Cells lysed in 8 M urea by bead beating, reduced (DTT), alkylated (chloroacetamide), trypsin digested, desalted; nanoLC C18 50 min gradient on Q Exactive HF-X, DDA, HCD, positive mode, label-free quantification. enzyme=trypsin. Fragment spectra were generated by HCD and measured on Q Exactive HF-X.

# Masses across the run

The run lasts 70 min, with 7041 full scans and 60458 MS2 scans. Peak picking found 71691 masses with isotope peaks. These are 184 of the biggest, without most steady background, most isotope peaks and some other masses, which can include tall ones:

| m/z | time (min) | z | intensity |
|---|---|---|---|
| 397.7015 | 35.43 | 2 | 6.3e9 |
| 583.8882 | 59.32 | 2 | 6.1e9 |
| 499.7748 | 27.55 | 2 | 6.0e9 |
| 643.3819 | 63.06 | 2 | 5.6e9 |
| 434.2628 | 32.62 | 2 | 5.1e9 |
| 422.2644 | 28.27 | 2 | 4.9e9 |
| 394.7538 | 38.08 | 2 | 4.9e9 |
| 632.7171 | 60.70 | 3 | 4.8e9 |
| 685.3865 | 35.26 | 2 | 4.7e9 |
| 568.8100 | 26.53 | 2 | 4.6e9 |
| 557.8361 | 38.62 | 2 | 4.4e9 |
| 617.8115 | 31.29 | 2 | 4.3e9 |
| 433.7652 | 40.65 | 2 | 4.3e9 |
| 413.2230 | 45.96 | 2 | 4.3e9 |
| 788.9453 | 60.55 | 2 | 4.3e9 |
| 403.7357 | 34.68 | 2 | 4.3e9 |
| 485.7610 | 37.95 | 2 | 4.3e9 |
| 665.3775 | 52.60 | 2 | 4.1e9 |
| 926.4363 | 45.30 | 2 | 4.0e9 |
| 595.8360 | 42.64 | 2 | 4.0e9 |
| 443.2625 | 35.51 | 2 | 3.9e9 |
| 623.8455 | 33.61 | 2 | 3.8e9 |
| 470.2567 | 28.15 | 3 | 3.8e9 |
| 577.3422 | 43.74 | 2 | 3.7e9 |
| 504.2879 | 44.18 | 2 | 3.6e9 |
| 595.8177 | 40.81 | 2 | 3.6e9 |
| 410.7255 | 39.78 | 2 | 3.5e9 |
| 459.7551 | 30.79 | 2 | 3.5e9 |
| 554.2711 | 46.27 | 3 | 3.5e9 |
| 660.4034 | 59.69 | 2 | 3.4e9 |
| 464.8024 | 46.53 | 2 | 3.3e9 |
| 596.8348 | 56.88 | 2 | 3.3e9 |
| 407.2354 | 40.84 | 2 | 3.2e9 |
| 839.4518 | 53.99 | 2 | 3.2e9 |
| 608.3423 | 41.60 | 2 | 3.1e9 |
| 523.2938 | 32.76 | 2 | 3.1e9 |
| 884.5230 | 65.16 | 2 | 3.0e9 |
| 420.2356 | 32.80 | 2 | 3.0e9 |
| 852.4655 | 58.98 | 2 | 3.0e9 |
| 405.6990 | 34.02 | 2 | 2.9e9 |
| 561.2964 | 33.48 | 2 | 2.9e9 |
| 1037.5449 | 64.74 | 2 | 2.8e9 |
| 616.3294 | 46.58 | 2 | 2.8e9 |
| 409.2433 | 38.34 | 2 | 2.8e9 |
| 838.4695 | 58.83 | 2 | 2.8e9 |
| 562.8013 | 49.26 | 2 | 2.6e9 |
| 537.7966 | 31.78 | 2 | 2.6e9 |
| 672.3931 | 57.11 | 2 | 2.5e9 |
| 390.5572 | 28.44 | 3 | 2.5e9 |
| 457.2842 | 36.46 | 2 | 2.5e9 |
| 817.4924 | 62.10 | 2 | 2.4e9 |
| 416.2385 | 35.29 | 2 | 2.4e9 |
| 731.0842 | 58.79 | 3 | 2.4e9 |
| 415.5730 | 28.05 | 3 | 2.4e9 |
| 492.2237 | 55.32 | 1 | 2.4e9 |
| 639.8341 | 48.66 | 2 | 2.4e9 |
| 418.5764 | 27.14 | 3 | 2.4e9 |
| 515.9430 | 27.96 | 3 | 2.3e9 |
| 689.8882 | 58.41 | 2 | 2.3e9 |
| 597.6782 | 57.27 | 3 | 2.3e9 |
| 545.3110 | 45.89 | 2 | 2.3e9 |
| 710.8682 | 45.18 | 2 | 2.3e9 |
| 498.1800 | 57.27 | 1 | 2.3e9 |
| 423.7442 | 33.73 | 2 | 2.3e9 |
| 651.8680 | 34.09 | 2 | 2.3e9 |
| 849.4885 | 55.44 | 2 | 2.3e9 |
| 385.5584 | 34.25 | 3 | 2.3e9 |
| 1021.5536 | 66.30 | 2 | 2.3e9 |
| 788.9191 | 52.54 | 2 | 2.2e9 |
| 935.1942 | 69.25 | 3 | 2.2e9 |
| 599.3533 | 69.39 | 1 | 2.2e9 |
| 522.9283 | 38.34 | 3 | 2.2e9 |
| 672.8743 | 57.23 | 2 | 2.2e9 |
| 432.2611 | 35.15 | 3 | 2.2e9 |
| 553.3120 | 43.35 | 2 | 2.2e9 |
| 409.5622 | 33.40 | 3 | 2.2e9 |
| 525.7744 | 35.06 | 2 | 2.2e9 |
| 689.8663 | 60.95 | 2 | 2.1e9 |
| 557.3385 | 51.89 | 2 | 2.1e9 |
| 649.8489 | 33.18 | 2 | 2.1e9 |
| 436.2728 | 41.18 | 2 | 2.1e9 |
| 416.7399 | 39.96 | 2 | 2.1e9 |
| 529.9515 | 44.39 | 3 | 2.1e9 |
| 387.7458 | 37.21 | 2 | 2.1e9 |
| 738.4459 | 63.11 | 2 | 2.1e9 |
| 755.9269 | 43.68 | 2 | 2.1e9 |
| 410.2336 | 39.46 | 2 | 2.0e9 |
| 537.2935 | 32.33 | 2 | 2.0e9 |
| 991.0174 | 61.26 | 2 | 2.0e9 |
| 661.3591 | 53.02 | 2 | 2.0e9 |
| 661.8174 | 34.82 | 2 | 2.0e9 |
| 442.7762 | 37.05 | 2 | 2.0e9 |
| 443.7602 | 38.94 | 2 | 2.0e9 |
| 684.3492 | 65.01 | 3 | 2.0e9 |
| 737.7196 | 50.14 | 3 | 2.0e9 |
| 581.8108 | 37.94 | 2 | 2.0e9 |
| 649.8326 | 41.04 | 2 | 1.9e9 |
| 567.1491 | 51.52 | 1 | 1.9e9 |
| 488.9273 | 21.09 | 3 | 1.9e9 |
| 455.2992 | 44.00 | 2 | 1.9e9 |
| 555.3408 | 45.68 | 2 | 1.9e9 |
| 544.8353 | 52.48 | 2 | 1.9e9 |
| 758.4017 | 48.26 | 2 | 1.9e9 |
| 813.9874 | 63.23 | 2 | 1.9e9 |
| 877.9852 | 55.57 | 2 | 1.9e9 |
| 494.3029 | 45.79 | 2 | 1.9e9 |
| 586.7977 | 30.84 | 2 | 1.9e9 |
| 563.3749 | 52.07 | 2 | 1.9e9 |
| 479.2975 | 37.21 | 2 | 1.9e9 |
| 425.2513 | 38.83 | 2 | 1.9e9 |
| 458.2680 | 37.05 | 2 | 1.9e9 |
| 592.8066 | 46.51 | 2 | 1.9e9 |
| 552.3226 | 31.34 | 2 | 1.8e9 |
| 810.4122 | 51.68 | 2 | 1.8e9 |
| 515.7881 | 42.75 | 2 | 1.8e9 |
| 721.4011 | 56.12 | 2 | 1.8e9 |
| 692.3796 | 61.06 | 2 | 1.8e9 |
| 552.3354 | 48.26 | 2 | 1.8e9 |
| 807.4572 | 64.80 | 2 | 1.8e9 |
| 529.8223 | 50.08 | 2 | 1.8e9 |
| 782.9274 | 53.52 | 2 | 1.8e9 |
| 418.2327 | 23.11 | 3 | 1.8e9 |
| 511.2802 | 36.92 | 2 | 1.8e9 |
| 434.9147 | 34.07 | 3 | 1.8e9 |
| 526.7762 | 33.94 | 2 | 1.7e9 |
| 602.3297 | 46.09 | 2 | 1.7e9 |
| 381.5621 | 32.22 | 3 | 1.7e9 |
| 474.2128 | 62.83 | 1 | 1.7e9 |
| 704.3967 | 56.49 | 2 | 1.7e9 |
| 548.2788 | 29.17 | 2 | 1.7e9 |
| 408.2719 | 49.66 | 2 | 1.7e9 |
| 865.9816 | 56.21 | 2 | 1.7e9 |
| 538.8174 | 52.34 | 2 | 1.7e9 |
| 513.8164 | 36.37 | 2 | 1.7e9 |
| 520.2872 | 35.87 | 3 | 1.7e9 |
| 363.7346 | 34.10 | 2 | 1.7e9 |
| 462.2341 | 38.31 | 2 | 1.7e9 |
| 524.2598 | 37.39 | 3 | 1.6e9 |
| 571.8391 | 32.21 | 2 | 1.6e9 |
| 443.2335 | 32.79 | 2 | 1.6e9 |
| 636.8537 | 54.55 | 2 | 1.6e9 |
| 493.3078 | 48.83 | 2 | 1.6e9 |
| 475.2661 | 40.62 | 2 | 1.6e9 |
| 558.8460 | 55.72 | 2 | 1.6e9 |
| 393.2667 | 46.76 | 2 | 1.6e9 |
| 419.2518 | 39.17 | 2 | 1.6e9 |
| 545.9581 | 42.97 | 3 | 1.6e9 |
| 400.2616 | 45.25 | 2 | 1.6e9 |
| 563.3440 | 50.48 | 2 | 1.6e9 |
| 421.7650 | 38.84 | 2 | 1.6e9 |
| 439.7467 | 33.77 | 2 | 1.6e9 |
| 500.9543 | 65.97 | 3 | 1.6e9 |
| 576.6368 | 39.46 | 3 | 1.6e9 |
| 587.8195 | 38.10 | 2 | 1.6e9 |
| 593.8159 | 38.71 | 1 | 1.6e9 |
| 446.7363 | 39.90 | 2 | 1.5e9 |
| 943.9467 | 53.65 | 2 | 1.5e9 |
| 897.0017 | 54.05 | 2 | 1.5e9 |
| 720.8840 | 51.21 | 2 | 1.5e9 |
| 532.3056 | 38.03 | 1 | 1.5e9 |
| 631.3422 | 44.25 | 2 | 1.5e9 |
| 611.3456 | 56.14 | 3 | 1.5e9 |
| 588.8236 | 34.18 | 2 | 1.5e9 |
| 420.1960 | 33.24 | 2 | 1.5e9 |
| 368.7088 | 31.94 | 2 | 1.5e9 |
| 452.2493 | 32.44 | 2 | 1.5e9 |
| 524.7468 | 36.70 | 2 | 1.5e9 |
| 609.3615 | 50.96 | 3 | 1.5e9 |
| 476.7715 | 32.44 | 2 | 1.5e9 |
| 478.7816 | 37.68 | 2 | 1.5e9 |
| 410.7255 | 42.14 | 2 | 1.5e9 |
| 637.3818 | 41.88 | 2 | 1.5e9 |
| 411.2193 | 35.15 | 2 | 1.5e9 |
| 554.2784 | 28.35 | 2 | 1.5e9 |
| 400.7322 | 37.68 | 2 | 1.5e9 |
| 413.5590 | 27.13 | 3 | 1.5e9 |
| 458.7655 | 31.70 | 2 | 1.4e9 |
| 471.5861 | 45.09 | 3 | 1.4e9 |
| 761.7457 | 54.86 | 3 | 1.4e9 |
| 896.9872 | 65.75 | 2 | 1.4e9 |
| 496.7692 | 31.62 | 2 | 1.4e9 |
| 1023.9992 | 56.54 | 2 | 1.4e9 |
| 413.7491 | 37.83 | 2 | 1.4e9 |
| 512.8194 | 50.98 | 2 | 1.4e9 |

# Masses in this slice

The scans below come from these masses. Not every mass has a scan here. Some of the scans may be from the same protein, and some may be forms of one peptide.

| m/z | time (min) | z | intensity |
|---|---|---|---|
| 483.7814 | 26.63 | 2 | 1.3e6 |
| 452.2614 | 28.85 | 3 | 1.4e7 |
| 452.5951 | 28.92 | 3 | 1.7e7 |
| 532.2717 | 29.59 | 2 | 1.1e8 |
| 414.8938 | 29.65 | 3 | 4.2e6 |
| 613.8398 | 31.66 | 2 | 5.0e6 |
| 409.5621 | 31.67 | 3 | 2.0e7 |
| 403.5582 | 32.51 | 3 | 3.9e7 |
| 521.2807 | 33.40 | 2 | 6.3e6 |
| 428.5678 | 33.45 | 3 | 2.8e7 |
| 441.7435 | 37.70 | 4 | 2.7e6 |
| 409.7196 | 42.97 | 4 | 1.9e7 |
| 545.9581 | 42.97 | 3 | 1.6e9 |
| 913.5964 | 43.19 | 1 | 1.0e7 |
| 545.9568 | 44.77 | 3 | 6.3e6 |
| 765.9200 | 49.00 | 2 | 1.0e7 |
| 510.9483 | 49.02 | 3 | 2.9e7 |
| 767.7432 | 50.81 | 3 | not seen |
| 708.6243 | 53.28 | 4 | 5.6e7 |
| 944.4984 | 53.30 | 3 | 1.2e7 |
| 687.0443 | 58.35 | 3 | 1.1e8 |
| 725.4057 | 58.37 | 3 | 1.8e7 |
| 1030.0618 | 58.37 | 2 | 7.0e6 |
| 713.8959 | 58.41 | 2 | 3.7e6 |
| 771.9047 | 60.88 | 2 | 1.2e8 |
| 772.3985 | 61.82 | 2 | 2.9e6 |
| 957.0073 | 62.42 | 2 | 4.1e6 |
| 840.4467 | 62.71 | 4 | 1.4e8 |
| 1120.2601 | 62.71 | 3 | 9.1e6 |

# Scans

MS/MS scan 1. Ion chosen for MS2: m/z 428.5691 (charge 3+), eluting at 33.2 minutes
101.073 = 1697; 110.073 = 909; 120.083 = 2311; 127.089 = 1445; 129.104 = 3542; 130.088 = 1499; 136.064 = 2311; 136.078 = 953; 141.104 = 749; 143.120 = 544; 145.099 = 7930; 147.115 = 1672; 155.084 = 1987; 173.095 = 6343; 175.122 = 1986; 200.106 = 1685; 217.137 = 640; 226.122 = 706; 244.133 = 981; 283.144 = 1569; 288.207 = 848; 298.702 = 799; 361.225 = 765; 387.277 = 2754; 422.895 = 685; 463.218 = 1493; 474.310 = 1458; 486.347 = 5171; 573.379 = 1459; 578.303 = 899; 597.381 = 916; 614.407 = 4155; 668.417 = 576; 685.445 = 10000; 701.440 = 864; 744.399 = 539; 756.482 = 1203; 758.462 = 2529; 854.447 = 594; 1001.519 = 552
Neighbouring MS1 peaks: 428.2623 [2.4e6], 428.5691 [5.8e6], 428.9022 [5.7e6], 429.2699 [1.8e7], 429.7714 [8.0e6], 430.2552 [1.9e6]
Rank 1: KGPFADDH[Carbamidomethyl]LVK (speculative, 30%)
Interpreted peaks:
- 110.073: H immonium
- 120.083: F immonium
- 129.104: y1-H2O+
- 130.088: y1-NH3+
- 147.115: y1+
- 422.895: prec-NH3+++
- 463.218: b8++
- 578.303: y10++
- 854.447: y7+
- 1001.519: y8+

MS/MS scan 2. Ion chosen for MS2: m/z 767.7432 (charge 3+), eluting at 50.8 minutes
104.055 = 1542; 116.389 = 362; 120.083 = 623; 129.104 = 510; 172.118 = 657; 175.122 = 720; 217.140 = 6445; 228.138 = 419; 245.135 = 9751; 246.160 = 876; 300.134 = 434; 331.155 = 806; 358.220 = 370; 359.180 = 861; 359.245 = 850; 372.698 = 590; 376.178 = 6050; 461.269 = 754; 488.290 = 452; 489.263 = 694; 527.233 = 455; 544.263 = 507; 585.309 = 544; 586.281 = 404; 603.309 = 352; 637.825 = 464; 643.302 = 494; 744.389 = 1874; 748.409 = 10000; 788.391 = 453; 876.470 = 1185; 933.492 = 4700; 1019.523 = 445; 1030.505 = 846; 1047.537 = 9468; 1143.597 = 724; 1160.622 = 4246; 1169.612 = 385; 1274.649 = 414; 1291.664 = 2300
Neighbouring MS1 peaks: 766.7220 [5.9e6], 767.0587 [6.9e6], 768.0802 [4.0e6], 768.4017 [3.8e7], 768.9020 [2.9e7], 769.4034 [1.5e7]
Rank 1: [Gln->pyro-Glu]-QKYPDREVVAIFQPHTFSR (tentative, 60%)
Interpreted peaks:
- 120.083: F immonium
- 175.122: y1+
- 372.698: y6++
- 585.309: b10++
- 744.389: y6+
- 1019.523: y8+
- 1169.612: b10+

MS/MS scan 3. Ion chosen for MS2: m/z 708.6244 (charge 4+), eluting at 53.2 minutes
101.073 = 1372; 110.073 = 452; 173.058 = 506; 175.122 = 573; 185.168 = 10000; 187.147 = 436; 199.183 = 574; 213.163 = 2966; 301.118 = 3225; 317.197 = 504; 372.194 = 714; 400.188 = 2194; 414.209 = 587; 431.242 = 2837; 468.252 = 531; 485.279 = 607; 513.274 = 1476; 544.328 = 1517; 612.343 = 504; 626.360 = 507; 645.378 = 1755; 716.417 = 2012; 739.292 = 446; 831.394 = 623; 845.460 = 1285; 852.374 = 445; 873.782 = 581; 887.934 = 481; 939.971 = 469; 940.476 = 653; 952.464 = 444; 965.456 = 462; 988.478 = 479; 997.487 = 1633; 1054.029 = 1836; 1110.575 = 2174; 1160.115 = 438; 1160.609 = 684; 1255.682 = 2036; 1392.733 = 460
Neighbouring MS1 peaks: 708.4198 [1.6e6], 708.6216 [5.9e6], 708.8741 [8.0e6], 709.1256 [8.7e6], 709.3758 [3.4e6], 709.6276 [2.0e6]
Rank 1: VIGDQVLIDDYAHHPAEIEATINAAR (firm, 99%)
Interpreted peaks:
- 101.073: Q immonium
- 110.073: H immonium
- 173.058: int(GD)
- 175.122: y1+
- 185.168: a2+
- 213.163: b2+
- 301.118: int(GDQ)
- 317.197: y3+
- 400.188: int(GDQV)
- 431.242: y4+
- 485.279: a5+
- 513.274: b5+
- 544.328: y5+
- 612.343: b6+
- 645.378: y6+
- 716.417: y7+
- 845.460: y8+
- 873.782: y24+++
- 939.971: y17++
- 940.476: y17++ iso1
- 988.478: y18-H2O++
- 997.487: y18++
- 1054.029: y19++
- 1110.575: y20++
- 1160.115: y21++
- 1160.609: y21++ iso1
- 1255.682: y12+
- 1392.733: y13+

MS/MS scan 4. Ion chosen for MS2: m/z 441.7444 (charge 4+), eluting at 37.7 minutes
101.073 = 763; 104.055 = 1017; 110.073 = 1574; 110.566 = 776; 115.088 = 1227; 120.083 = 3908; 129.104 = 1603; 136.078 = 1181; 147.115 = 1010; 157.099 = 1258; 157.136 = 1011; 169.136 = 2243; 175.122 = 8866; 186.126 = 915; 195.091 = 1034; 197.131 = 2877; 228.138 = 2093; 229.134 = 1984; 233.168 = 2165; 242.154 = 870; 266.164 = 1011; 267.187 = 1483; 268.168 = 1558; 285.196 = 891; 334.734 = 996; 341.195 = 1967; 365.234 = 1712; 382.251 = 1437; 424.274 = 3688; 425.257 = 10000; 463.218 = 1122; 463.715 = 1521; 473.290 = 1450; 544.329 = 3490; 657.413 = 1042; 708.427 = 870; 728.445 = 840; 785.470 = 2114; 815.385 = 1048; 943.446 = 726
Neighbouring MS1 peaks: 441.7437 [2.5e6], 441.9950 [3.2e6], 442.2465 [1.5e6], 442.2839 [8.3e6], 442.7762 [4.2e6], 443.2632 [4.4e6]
Rank 1: KHVPVFIQEDMVGHK (firm, 99%)
Interpreted peaks:
- 101.073: Q immonium
- 104.055: M immonium
- 110.073: H immonium
- 120.083: F immonium
- 129.104: y1-H2O+
- 147.115: y1+
- 266.164: b2+
- 341.195: y3+
- 365.234: b3+
- 463.218: y8-H2O++
- 463.715: y8-NH3++
- 544.329: b5-NH3+
- 708.427: b6+
- 815.385: y7+
- 943.446: y8+

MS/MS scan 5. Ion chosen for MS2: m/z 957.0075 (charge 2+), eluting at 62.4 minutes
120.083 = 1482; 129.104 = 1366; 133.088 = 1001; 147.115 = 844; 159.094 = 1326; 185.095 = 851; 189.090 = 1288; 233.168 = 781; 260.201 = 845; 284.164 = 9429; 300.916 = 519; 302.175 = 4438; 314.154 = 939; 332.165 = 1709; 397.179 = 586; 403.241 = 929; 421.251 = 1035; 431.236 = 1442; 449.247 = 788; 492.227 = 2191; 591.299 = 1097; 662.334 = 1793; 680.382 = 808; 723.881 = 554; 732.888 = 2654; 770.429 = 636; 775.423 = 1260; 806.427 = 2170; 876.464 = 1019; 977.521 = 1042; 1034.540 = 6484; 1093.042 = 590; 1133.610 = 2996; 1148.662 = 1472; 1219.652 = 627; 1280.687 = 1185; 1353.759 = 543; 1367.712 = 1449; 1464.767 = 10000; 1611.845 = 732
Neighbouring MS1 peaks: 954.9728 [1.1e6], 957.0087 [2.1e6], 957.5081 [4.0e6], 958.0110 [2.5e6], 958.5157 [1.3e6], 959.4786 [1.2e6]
Rank 1: STIFPSFVGTTIAVYD[Dehydrated]GR (good, 85%)
Interpreted peaks:
- 120.083: F immonium
- 185.095: int(PS)
- 189.090: b2+
- 284.164: b3-H2O+
- 302.175: b3+
- 314.154: int(FPS-H2O)
- 332.165: int(FPS)
- 421.251: a4+
- 431.236: b4-H2O+
- 449.247: b4+
- 492.227: y4+
- 591.299: y5+
- 662.334: y6+
- 723.881: y14-H2O++
- 732.888: y14++
- 775.423: y7+
- 806.427: y15++
- 876.464: y8+
- 977.521: y9+
- 1034.540: y10+
- 1133.610: y11+
- 1280.687: y12+
- 1367.712: y13+
- 1464.767: y14+
- 1611.845: y15+

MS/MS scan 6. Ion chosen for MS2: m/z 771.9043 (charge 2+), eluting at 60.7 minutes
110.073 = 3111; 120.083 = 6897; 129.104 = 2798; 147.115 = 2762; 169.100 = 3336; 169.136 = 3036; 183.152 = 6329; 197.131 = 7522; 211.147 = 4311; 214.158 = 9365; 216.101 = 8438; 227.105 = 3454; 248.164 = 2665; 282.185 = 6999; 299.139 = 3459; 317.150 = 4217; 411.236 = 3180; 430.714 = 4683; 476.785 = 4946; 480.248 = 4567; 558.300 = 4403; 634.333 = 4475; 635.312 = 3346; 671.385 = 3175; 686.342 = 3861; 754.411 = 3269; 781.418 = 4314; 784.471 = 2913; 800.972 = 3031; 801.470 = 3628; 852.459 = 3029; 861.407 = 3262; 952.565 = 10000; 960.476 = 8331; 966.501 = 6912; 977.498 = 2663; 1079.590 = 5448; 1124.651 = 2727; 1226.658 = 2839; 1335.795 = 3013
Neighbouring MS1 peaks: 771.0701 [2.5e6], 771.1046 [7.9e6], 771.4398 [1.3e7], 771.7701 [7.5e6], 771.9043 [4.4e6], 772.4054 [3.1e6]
Rank 1: TNTFLNAFAESLSK (firm, 99%)
Interpreted peaks:
- 120.083: F immonium
- 129.104: y1-H2O+
- 147.115: y1+
- 216.101: b2+
- 299.139: b3-H2O+
- 317.150: b3+
- 781.418: y7+
- 852.459: y8+
- 966.501: y9+
- 1079.590: y10+
- 1226.658: y11+
Probable co-eluting peptide: QIAAMHPEVPLATPALLFYTK, 3+, precursor 771.10. Ions: y2+ 248.164, y4+ 558.300, y5+ 671.385, y6+ 784.471, y8+ 952.565, b9+ 977.498, y10+ 1124.651

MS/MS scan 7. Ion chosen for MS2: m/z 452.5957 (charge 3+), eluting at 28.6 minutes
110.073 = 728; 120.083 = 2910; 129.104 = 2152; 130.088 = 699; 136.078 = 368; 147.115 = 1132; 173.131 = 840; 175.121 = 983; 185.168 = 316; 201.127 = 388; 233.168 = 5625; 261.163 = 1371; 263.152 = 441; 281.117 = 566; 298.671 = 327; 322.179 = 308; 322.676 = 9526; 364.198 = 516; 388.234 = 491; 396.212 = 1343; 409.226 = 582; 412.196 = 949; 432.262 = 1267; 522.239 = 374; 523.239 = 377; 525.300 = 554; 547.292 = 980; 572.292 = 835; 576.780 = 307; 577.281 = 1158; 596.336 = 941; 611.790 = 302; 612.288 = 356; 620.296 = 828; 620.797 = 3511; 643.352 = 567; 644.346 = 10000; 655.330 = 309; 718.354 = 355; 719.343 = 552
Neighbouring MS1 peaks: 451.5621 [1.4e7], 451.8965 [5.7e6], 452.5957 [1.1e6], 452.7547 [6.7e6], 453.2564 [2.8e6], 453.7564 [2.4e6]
Rank 1: KGPFADDHLVKK as its M+1 isotope (speculative, 30%)
Interpreted peaks:
- 110.073: H immonium
- 120.083: F immonium
- 130.088: y1-NH3+
- 147.115: y1+

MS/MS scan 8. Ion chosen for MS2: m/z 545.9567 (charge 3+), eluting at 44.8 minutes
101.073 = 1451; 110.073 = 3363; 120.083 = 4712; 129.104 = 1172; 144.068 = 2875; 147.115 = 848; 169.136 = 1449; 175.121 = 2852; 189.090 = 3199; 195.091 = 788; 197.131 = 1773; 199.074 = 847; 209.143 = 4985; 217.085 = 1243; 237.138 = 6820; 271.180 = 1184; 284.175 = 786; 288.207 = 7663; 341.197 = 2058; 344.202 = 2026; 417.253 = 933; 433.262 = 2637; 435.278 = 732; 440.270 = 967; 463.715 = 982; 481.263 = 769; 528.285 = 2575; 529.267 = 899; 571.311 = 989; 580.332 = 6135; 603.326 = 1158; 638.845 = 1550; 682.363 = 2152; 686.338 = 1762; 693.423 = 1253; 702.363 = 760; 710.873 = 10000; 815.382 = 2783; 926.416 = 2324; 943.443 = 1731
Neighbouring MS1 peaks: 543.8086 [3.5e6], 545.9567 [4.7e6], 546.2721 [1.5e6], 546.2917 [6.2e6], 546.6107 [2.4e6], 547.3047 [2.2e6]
Compared with scan 4, the neutral mass is about 128.10 Da lighter. Recurring here: that scan's y1+, y3+, y7+ and y8+. Shifted by that mass: that scan's b3+ to 237.138 (b2+ here), b6+ to 580.332 (b5+ here).
Rank 1: HVPVFIQEDMVGHK (firm, 99%)
Interpreted peaks:
- 101.073: Q immonium
- 110.073: H immonium
- 120.083: F immonium
- 129.104: y1-H2O+
- 147.115: y1+
- 169.136: int(VP-CO)
- 195.091: int(GH)
- 197.131: int(VP)
- 209.143: a2+
- 237.138: b2+
- 284.175: y2+
- 341.197: y3+
- 344.202: int(PVF)
- 433.262: b4+
- 440.270: y4+
- 463.715: y8-NH3++
- 571.311: y5+
- 580.332: b5+
- 686.338: y6+
- 693.423: b6+
- 815.382: y7+
- 926.416: y8-NH3+
- 943.443: y8+

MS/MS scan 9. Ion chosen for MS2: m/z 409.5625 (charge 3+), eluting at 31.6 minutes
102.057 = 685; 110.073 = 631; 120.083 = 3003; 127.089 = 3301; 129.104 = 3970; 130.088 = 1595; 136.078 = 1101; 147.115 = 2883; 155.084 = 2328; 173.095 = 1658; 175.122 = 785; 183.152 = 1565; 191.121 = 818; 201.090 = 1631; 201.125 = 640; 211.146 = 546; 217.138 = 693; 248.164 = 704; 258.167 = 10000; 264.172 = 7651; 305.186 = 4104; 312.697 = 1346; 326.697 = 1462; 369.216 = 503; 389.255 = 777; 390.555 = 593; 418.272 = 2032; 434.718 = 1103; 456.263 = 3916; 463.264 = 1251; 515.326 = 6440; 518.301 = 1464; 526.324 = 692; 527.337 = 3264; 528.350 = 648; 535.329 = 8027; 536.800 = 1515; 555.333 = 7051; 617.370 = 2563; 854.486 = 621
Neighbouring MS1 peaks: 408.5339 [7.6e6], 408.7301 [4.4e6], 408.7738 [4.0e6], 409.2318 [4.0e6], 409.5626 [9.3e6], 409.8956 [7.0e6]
Rank 1: GPFADDHLVKK (good, 90%)
Interpreted peaks:
- 110.073: H immonium
- 120.083: F immonium
- 127.089: a2+
- 129.104: y1-H2O+
- 130.088: y1-NH3+
- 147.115: y1+
- 155.084: b2+
- 390.555: y10+++
- 463.264: y8++
- 536.800: y9++
- 854.486: y7+

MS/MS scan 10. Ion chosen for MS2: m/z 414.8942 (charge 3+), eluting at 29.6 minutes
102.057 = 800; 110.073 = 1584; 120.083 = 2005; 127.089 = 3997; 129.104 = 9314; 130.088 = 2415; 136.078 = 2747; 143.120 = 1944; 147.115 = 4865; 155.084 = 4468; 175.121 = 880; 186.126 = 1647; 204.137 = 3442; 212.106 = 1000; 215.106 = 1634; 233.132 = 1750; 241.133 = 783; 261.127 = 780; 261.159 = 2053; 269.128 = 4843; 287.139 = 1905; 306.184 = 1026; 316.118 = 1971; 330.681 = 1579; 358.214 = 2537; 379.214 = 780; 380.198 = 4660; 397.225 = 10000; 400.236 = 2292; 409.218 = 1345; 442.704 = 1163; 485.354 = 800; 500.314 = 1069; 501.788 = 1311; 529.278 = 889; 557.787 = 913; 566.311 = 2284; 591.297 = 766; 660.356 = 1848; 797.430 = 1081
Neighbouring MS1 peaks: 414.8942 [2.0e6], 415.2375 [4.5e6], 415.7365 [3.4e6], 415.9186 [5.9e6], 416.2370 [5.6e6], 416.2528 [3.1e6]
Rank 1: KGP[Oxidation]FADDHLVK (fair, 70%)
Interpreted peaks:
- 110.073: H immonium
- 120.083: F immonium
- 129.104: y1-H2O+
- 130.088: y1-NH3+
- 147.115: y1+
- 186.126: b2+
- 306.184: y5++
- 409.218: prec-NH3+++
- 442.704: b8++
- 529.278: y9++
- 557.787: y10++
- 797.430: y7+

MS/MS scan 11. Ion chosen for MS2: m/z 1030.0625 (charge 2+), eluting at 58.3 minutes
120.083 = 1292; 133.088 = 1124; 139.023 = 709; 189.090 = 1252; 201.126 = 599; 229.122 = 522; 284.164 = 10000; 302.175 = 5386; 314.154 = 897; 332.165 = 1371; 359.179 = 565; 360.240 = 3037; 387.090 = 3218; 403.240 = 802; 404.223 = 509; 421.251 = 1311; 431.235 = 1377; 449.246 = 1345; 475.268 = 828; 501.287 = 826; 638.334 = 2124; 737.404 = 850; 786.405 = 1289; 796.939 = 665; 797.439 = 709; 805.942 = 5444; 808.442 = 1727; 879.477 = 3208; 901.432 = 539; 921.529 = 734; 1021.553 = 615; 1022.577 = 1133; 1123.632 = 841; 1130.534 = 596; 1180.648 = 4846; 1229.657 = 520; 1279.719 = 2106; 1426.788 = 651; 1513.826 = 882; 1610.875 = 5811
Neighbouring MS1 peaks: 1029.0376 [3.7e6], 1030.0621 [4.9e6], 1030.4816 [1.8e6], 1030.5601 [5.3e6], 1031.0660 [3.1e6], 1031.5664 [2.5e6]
Compared with scan 5, the neutral mass is about 146.11 Da heavier. Recurring here: scan 5's b2+, b3+ and b4+. Shifted by that mass: that scan's y4+ to 638.334 (y5+ here), y5+ to 737.404 (y6+ here), y6+ to 808.442 (y7+ here), y7+ to 921.529 (y8+ here), y8+ to 1022.577 (y9+ here).
Rank 1: STIFPSFVGTTIAVYDGRK (firm, 99%)
Interpreted peaks:
- 120.083: F immonium
- 189.090: b2+
- 284.164: b3-H2O+
- 302.175: b3+
- 314.154: int(FPS-H2O)
- 332.165: int(FPS)
- 360.240: y3+
- 421.251: a4+
- 431.235: b4-H2O+
- 449.246: b4+
- 475.268: y4+
- 638.334: y5+
- 737.404: y6+
- 796.939: y15-H2O++
- 797.439: y15-H2O++ iso1
- 805.942: y15++
- 808.442: y7+
- 879.477: b8+
- 921.529: y8+
- 1021.553: prec-NH3++
- 1022.577: y9+
- 1123.632: y10+
- 1180.648: y11+
- 1279.719: y12+
- 1426.788: y13+
- 1513.826: y14+
- 1610.875: y15+

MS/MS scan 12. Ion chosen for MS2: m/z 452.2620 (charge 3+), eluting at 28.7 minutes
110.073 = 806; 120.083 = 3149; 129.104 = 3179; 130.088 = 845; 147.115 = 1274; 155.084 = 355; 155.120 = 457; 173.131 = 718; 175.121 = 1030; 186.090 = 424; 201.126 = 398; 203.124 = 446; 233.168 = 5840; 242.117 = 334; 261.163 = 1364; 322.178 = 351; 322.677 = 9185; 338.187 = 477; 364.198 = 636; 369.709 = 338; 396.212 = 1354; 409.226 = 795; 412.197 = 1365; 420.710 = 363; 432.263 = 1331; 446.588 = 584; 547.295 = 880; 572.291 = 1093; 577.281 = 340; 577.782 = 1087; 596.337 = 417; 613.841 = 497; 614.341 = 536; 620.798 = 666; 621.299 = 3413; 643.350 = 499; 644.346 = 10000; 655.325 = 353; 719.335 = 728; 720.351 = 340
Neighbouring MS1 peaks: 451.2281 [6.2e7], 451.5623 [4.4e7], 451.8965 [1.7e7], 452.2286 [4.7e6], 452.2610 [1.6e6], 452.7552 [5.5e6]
Rank 1: KGPFADDHLVKK (tentative, 60%)
Interpreted peaks:
- 110.073: H immonium
- 120.083: F immonium
- 130.088: y1-NH3+
- 147.115: y1+
- 613.841: y11++
- 614.341: y11++ iso1

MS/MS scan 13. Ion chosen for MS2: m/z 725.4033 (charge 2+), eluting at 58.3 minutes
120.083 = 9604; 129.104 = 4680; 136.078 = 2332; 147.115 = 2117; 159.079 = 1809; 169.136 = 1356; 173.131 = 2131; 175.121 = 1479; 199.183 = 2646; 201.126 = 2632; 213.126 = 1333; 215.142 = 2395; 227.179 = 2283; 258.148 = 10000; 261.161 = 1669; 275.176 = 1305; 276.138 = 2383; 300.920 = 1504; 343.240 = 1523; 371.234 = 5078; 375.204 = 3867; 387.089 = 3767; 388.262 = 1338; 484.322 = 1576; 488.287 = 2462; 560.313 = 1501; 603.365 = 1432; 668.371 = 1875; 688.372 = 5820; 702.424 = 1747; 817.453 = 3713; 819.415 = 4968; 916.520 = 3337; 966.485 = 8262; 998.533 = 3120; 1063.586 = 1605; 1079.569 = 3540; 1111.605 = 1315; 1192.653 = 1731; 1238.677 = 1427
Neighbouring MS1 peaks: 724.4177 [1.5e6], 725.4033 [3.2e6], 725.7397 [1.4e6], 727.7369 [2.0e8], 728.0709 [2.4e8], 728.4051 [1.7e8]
Rank 1: TGVLLFMGAGDIQK (firm, 99%)
Interpreted peaks:
- 120.083: F immonium
- 129.104: y1-H2O+
- 147.115: y1+
- 159.079: b2+
- 199.183: int(LL-CO)
- 227.179: int(LL)
- 258.148: b3+
- 275.176: y2+
- 343.240: a4+
- 371.234: b4+
- 388.262: y3+
- 484.322: b5+
- 560.313: y5+
- 688.372: y7+
- 819.415: y8+
- 966.485: y9+
- 1079.569: y10+
- 1192.653: y11+
Probable co-eluting peptide: EIKPVSTGADLFVDTLINNK, 3+, precursor 725.41. Ions: y2+ 261.161, y3+ 375.204, y4+ 488.287, y6+ 702.424, y7+ 817.453, y8+ 916.520, b10+ 998.533

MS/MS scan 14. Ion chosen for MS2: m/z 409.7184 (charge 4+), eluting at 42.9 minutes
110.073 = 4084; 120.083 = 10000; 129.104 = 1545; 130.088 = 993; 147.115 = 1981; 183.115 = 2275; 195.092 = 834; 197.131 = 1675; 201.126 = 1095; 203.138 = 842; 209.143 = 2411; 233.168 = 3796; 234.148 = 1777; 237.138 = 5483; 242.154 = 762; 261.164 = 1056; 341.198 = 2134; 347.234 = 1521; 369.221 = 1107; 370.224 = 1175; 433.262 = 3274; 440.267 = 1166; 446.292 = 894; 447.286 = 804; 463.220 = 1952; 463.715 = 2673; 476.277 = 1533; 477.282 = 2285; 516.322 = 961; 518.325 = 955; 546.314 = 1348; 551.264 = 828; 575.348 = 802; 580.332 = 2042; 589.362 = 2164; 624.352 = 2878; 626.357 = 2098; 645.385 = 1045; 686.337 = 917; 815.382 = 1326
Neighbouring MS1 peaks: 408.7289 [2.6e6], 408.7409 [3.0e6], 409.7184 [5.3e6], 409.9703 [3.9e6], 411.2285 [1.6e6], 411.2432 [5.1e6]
Same neutral mass as scan 8, in a different charge state, but 2 min earlier. Shared peaks include scan 8's b2+, b4+, b5+, y1+, y3+, y4+, y6+ and y7+.
Rank 1: HVPVFIQEDMVGHK (firm, 99%)
Interpreted peaks:
- 110.073: H immonium
- 120.083: F immonium
- 129.104: y1-H2O+
- 130.088: y1-NH3+
- 147.115: y1+
- 195.092: int(GH)
- 197.131: int(VP)
- 209.143: a2+
- 233.168: int(FI-CO)
- 237.138: b2+
- 242.154: int(IQ)
- 261.164: int(FI)
- 341.198: y3+
- 433.262: b4+
- 440.267: y4+
- 463.220: y8-H2O++
- 463.715: y8-NH3++
- 580.332: b5+
- 686.337: y6+
- 815.382: y7+

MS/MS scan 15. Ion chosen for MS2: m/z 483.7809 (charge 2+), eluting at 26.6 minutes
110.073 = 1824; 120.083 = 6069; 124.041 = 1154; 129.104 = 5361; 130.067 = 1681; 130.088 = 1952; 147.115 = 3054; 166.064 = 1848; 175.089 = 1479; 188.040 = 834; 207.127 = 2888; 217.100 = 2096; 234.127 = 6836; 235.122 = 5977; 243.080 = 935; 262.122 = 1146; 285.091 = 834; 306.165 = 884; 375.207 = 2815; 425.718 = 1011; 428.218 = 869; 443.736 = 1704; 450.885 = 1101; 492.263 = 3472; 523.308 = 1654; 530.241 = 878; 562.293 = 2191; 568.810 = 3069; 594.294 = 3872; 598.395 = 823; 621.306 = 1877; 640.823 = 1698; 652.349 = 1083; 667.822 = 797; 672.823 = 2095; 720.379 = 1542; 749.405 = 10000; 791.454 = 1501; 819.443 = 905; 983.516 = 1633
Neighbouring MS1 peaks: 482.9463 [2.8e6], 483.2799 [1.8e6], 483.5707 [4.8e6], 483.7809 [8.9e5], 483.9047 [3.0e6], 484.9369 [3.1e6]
Rank 1: LRTYEGVK as its M+1 isotope (speculative, 35%)
Interpreted peaks:
- 130.088: y1-NH3+
- 147.115: y1+
- 720.379: b6+
- 819.443: b7+

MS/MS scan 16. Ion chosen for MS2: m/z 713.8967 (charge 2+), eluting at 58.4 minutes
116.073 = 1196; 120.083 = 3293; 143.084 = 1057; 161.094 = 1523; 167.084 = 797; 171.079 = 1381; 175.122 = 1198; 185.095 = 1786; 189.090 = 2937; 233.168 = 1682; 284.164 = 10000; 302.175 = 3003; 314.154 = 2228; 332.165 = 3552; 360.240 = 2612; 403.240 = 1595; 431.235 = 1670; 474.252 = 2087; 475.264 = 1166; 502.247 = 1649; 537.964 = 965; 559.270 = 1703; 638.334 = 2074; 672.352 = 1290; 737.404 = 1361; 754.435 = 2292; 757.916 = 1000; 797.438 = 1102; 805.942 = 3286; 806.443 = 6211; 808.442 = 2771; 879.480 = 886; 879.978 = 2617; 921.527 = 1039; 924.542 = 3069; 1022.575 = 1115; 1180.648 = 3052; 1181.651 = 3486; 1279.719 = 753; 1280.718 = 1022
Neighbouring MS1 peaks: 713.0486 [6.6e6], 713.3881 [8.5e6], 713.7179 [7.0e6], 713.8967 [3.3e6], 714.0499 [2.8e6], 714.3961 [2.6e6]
Against scan 11, the neutral mass is about 632.33 Da lighter. The peaks in common include that scan's y4+, y5+, y6+, y7+, y8+, y9+, y11+ and y12+.
Rank 1: FVGTTIAVYDGRK (firm, 99%)
Interpreted peaks:
- 120.083: F immonium
- 360.240: y3+
- 475.264: y4+
- 638.334: y5+
- 737.404: y6+
- 808.442: y7+
- 921.527: y8+
- 1022.575: y9+
- 1180.648: y11+
- 1181.651: y11+ iso1
- 1279.719: y12+
- 1280.718: y12+ iso1

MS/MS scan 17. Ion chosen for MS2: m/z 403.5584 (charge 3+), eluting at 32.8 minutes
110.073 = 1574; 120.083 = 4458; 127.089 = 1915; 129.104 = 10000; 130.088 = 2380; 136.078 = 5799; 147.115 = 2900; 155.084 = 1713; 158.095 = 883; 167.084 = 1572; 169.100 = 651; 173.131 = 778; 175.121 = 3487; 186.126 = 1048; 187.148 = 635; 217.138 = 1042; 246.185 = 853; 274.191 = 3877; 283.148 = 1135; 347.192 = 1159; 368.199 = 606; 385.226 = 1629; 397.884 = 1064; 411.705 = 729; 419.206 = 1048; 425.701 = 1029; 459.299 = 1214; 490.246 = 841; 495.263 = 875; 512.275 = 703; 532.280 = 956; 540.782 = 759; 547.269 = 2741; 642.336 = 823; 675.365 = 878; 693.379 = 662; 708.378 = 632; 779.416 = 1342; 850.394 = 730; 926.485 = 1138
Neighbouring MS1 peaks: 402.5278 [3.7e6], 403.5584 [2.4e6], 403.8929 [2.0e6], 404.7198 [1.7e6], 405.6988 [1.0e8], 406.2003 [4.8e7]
Rank 1: KGPFAD[Dehydrated]DHLVK (tentative, 50%); KGPFADD[Dehydrated]HLVK (speculative, 35%)
Interpreted peaks, taking the likeliest candidate:
- 110.073: H immonium
- 120.083: F immonium
- 129.104: y1-H2O+
- 130.088: y1-NH3+
- 147.115: y1+
- 169.100: b2-NH3+
- 186.126: b2+
- 246.185: y2+
- 397.884: prec-NH3+++
- 425.701: b8++
- 512.275: y9++
- 540.782: y10++
- 708.378: y6+
- 779.416: y7+
- 850.394: b8+
- 926.485: y8+

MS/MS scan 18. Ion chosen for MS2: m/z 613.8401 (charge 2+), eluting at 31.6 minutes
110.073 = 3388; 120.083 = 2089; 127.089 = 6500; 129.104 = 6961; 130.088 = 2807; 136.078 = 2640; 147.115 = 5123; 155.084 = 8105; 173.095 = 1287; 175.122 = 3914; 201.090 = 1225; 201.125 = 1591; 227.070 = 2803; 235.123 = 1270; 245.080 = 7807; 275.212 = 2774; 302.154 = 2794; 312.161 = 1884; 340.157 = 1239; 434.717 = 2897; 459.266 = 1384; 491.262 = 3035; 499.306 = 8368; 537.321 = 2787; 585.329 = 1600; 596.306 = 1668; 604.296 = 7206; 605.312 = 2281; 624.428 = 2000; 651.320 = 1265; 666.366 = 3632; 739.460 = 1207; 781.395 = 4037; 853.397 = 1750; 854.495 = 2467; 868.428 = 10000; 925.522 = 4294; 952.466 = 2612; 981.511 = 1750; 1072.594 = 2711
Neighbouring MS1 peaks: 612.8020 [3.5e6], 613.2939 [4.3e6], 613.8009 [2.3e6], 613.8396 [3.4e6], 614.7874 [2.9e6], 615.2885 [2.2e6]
Rank 1: GPFADDHLVKK (firm, 99%)
Interpreted peaks:
- 110.073: H immonium
- 120.083: F immonium
- 127.089: a2+
- 129.104: y1-H2O+
- 130.088: y1-NH3+
- 147.115: y1+
- 155.084: b2+
- 275.212: y2+
- 302.154: b3+
- 585.329: y10++
- 624.428: y5+
- 739.460: y6+
- 853.397: b8+
- 925.522: y8+
- 952.466: b9+
- 1072.594: y9+

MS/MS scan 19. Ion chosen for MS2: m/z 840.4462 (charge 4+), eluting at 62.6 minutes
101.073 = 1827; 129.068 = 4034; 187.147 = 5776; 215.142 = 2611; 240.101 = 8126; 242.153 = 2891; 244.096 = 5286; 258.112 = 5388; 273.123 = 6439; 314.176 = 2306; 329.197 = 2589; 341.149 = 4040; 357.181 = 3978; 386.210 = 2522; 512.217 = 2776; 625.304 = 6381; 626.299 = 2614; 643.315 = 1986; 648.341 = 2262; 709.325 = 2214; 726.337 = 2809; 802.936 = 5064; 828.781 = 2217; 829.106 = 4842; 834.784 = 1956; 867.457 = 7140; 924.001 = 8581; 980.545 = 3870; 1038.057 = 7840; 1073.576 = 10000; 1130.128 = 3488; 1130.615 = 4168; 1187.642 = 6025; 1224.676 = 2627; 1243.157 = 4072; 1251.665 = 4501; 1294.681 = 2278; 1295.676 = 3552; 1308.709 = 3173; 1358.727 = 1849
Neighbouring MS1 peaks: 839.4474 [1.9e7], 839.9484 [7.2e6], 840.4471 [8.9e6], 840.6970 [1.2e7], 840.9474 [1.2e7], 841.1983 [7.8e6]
Rank 1: EQTGNLTIQDLADLIEGSHVIQEQHTEVLK (good, 90%)
Interpreted peaks:
- 101.073: Q immonium
- 187.147: int(LT-CO)
- 215.142: int(LT)
- 240.101: b2-H2O+
- 242.153: int(IQ)
- 244.096: int(QD)
- 258.112: b2+
- 273.123: int(TGN)
- 341.149: b3-H2O+
- 357.181: int(IQD)
- 386.210: int(TGNL)
- 512.217: b5-H2O+
- 625.304: b6-H2O+
- 643.315: b6+
- 802.936: y14++
- 834.784: y22+++
- 867.457: y15++
- 924.001: y16++
- 980.545: y17++
- 1038.057: y18++
- 1073.576: y19++
- 1130.128: y20++
- 1187.642: y21++
- 1224.676: y10+
- 1243.157: y22-NH3++
- 1251.665: y22++
- 1358.727: y24++

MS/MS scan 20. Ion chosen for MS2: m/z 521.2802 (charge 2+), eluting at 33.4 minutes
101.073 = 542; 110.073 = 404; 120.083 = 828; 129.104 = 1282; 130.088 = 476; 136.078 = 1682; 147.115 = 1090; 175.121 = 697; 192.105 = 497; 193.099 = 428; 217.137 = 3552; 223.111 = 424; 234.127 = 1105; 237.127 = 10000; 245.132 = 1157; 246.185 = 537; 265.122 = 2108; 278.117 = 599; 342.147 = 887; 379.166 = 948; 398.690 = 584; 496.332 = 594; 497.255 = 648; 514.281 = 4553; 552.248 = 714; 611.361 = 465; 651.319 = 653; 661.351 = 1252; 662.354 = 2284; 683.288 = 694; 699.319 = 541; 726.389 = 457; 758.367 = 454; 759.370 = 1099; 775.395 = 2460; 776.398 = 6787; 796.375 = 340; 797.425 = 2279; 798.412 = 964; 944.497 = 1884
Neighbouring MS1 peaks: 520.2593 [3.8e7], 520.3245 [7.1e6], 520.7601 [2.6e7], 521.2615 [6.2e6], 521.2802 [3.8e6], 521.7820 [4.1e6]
Rank 1: PFADDHLVK (firm, 99%)
Interpreted peaks:
- 110.073: H immonium
- 120.083: F immonium
- 129.104: y1-H2O+
- 130.088: y1-NH3+
- 147.115: y1+
- 217.137: a2+
- 245.132: b2+
- 246.185: y2+
- 342.147: b6++
- 398.690: b7++
- 496.332: y4+
- 611.361: y5+
- 683.288: b6+
- 726.389: y6+
- 796.375: b7+
- 797.425: y7+
- 944.497: y8+

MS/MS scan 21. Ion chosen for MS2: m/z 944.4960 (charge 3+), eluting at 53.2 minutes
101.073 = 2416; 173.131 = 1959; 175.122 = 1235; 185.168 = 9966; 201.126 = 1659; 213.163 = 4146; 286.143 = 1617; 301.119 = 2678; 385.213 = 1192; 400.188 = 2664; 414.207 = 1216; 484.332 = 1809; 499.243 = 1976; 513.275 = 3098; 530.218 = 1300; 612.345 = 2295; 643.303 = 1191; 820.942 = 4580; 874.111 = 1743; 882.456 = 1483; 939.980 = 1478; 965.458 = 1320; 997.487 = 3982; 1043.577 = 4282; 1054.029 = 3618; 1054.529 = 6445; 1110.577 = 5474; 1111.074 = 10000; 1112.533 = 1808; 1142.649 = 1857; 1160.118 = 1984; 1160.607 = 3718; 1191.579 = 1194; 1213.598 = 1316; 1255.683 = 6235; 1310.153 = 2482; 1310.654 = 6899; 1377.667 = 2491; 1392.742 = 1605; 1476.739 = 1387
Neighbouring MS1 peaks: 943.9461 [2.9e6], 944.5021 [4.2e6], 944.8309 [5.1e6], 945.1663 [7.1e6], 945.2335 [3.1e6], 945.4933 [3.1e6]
Same neutral mass as scan 3, in a different charge state and at about the same time. Shared peaks include scan 3's y1+, y12+, y13+, y17++, y18++, y19++, y20++ and y21++.
Rank 1: VIGDQVLIDDYAHHPAEIEATINAAR (good, 90%)
Interpreted peaks:
- 101.073: Q immonium
- 175.122: y1+
- 185.168: a2+
- 213.163: b2+
- 286.143: int(IGD)
- 301.119: int(GDQ)
- 385.213: b4+
- 400.188: int(GDQV)
- 414.207: int(IGDQ)
- 513.275: b5+
- 612.345: b6+
- 882.456: y16++
- 939.980: y17++
- 997.487: y18++
- 1054.029: y19++
- 1054.529: y19++ iso1
- 1110.577: y20++
- 1111.074: y20++ iso1
- 1160.118: y21++
- 1255.683: y12+
- 1310.153: y24++
- 1310.654: y24++ iso1
- 1392.742: y13+

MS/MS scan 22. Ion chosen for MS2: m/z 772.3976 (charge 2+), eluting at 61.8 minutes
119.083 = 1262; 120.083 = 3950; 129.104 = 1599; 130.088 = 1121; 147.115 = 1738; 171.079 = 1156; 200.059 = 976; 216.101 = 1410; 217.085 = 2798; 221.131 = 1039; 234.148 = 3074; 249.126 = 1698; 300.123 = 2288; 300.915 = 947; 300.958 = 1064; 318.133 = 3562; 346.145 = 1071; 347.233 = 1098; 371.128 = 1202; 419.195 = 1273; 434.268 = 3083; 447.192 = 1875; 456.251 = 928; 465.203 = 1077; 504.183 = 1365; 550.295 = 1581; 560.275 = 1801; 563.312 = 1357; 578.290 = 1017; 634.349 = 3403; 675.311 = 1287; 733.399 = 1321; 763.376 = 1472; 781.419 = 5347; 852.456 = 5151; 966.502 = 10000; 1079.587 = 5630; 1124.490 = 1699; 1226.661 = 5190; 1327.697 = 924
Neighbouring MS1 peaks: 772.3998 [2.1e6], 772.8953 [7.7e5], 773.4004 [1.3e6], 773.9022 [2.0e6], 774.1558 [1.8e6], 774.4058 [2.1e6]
Against scan 6, this peptide measures about 0.99 Da heavier. Recurring here: scan 6's y1+, y7+, y8+, y9+, y10+ and y11+. Shifted by that mass: that scan's b2+ to 217.085, b3+ to 318.133.
Rank 1: TN[Deamidated]TFLNAFAESLSK (good, 85%)
Interpreted peaks:
- 120.083: F immonium
- 129.104: y1-H2O+
- 130.088: y1-NH3+
- 147.115: y1+
- 200.059: b2-NH3+
- 217.085: b2+
- 221.131: int(TF-CO)
- 234.148: y2+
- 249.126: int(TF)
- 300.123: b3-H2O+
- 318.133: b3+
- 347.233: y3+
- 419.195: int(AFAE)
- 434.268: y4+
- 447.192: b4-H2O+
- 465.203: b4+
- 550.295: a5+
- 560.275: b5-H2O+
- 563.312: y5+
- 578.290: b5+
- 634.349: y6+
- 675.311: b6-NH3+
- 763.376: b7+
- 781.419: y7+
- 852.456: y8+
- 966.502: y9+
- 1079.587: y10+
- 1226.661: y11+
- 1327.697: y12+

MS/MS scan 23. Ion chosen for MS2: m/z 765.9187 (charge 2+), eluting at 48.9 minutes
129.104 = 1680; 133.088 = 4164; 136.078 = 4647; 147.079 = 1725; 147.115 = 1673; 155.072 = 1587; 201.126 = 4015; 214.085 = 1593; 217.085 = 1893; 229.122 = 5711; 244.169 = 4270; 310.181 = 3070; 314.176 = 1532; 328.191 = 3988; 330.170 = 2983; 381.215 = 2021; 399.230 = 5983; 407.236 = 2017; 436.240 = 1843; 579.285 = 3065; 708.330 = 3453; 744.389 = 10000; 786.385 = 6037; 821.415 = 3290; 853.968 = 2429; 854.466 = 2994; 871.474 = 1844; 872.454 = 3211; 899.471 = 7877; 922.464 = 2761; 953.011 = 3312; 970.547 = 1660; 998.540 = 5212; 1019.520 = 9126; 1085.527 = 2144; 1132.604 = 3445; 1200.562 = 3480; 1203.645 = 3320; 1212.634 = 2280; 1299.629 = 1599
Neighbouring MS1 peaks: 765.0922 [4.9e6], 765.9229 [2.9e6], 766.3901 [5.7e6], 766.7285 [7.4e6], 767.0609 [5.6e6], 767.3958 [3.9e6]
Rank 1: EVVAIFQPHTFSR (firm, 99%)
Interpreted peaks:
- 201.126: a2+
- 229.122: b2+
- 310.181: b3-H2O+
- 328.191: b3+
- 381.215: b4-H2O+
- 399.230: b4+
- 744.389: y6+
- 872.454: y7+
- 1019.520: y8+
- 1132.604: y9+
- 1203.645: y10+
Probable co-eluting peptide: TIRDENGIVVDYTIEGDYPK, 3+, precursor 766.39. Ions: y1+ 147.115, y2+ 244.169, y3+ 407.236, y5+ 579.285, y6+ 708.330, b7+ 786.385, y7+ 821.415, b8+ 899.471, y8+ 922.464, b9+ 998.540, y9+ 1085.527, y10+ 1200.562, b11+ 1212.634, y11+ 1299.629

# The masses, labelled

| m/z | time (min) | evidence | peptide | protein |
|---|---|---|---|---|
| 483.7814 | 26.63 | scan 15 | LRTYEGVK as its M+1 isotope (only a guess) | murC, if the peptide is right |
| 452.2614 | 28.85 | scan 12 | KGPFADDHLVKK (uncertain) | rpsS, if the peptide is right |
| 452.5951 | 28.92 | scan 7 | KGPFADDHLVKK as its M+1 isotope (only a guess) | rpsS, if the peptide is right |
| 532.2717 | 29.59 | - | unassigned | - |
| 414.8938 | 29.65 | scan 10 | KGP[Oxidation]FADDHLVK (uncertain) | rpsS, if the peptide is right |
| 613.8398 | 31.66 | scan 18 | GPFADDHLVKK | rpsS |
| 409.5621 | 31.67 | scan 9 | GPFADDHLVKK | rpsS |
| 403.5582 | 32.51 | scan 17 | KGPFAD[Dehydrated]DHLVK (site uncertain) | rpsS |
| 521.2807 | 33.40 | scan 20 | PFADDHLVK | rpsS |
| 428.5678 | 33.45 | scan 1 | KGPFADDH[Carbamidomethyl]LVK (only a guess) | rpsS, if the peptide is right |
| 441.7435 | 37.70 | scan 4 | KHVPVFIQEDMVGHK | rpsS |
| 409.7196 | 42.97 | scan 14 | HVPVFIQEDMVGHK | rpsS |
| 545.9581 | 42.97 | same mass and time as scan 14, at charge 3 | HVPVFIQEDMVGHK | rpsS |
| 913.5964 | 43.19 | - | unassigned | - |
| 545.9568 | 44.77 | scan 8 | HVPVFIQEDMVGHK | rpsS |
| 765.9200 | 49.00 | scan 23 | EVVAIFQPHTFSR | murC |
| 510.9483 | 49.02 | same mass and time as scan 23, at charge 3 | EVVAIFQPHTFSR | murC |
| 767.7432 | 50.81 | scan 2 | [Gln->pyro-Glu]-QKYPDREVVAIFQPHTFSR (uncertain) | murC, if the peptide is right |
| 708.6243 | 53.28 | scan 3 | VIGDQVLIDDYAHHPAEIEATINAAR | murC |
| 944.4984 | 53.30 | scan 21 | VIGDQVLIDDYAHHPAEIEATINAAR | murC |
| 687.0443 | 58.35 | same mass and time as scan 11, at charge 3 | STIFPSFVGTTIAVYDGRK | rpsS |
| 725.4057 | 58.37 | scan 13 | TGVLLFMGAGDIQK | murC |
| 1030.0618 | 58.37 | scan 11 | STIFPSFVGTTIAVYDGRK | rpsS |
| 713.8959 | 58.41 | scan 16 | FVGTTIAVYDGRK | rpsS |
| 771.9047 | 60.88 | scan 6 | TNTFLNAFAESLSK | murC |
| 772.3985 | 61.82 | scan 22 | TN[Deamidated]TFLNAFAESLSK | murC |
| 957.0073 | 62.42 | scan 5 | STIFPSFVGTTIAVYD[Dehydrated]GR | rpsS |
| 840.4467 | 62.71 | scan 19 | EQTGNLTIQDLADLIEGSHVIQEQHTEVLK | murC |
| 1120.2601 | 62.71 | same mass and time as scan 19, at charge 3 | EQTGNLTIQDLADLIEGSHVIQEQHTEVLK | murC |

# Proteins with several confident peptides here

- Scans 3, 6, 13, 19, 21, 22 and 23: 5 peptides of UDP-N-acetylmuramate--L-alanine ligase (murC, A0A1D2KZZ0). These scans cover residues 303-328, 335-361, 376-405 and 409-422 of its 435 residues. Scans 2 and 15 may belong here too.
- Scans 4, 5, 8, 9, 11, 14, 16, 17, 18 and 20: 8 peptides of Small ribosomal subunit protein uS19 (rpsS, A0A1D2LH67). These scans cover residues 7-18 and 38-70 of its 91 residues. Scans 1, 7, 10 and 12 may belong here too.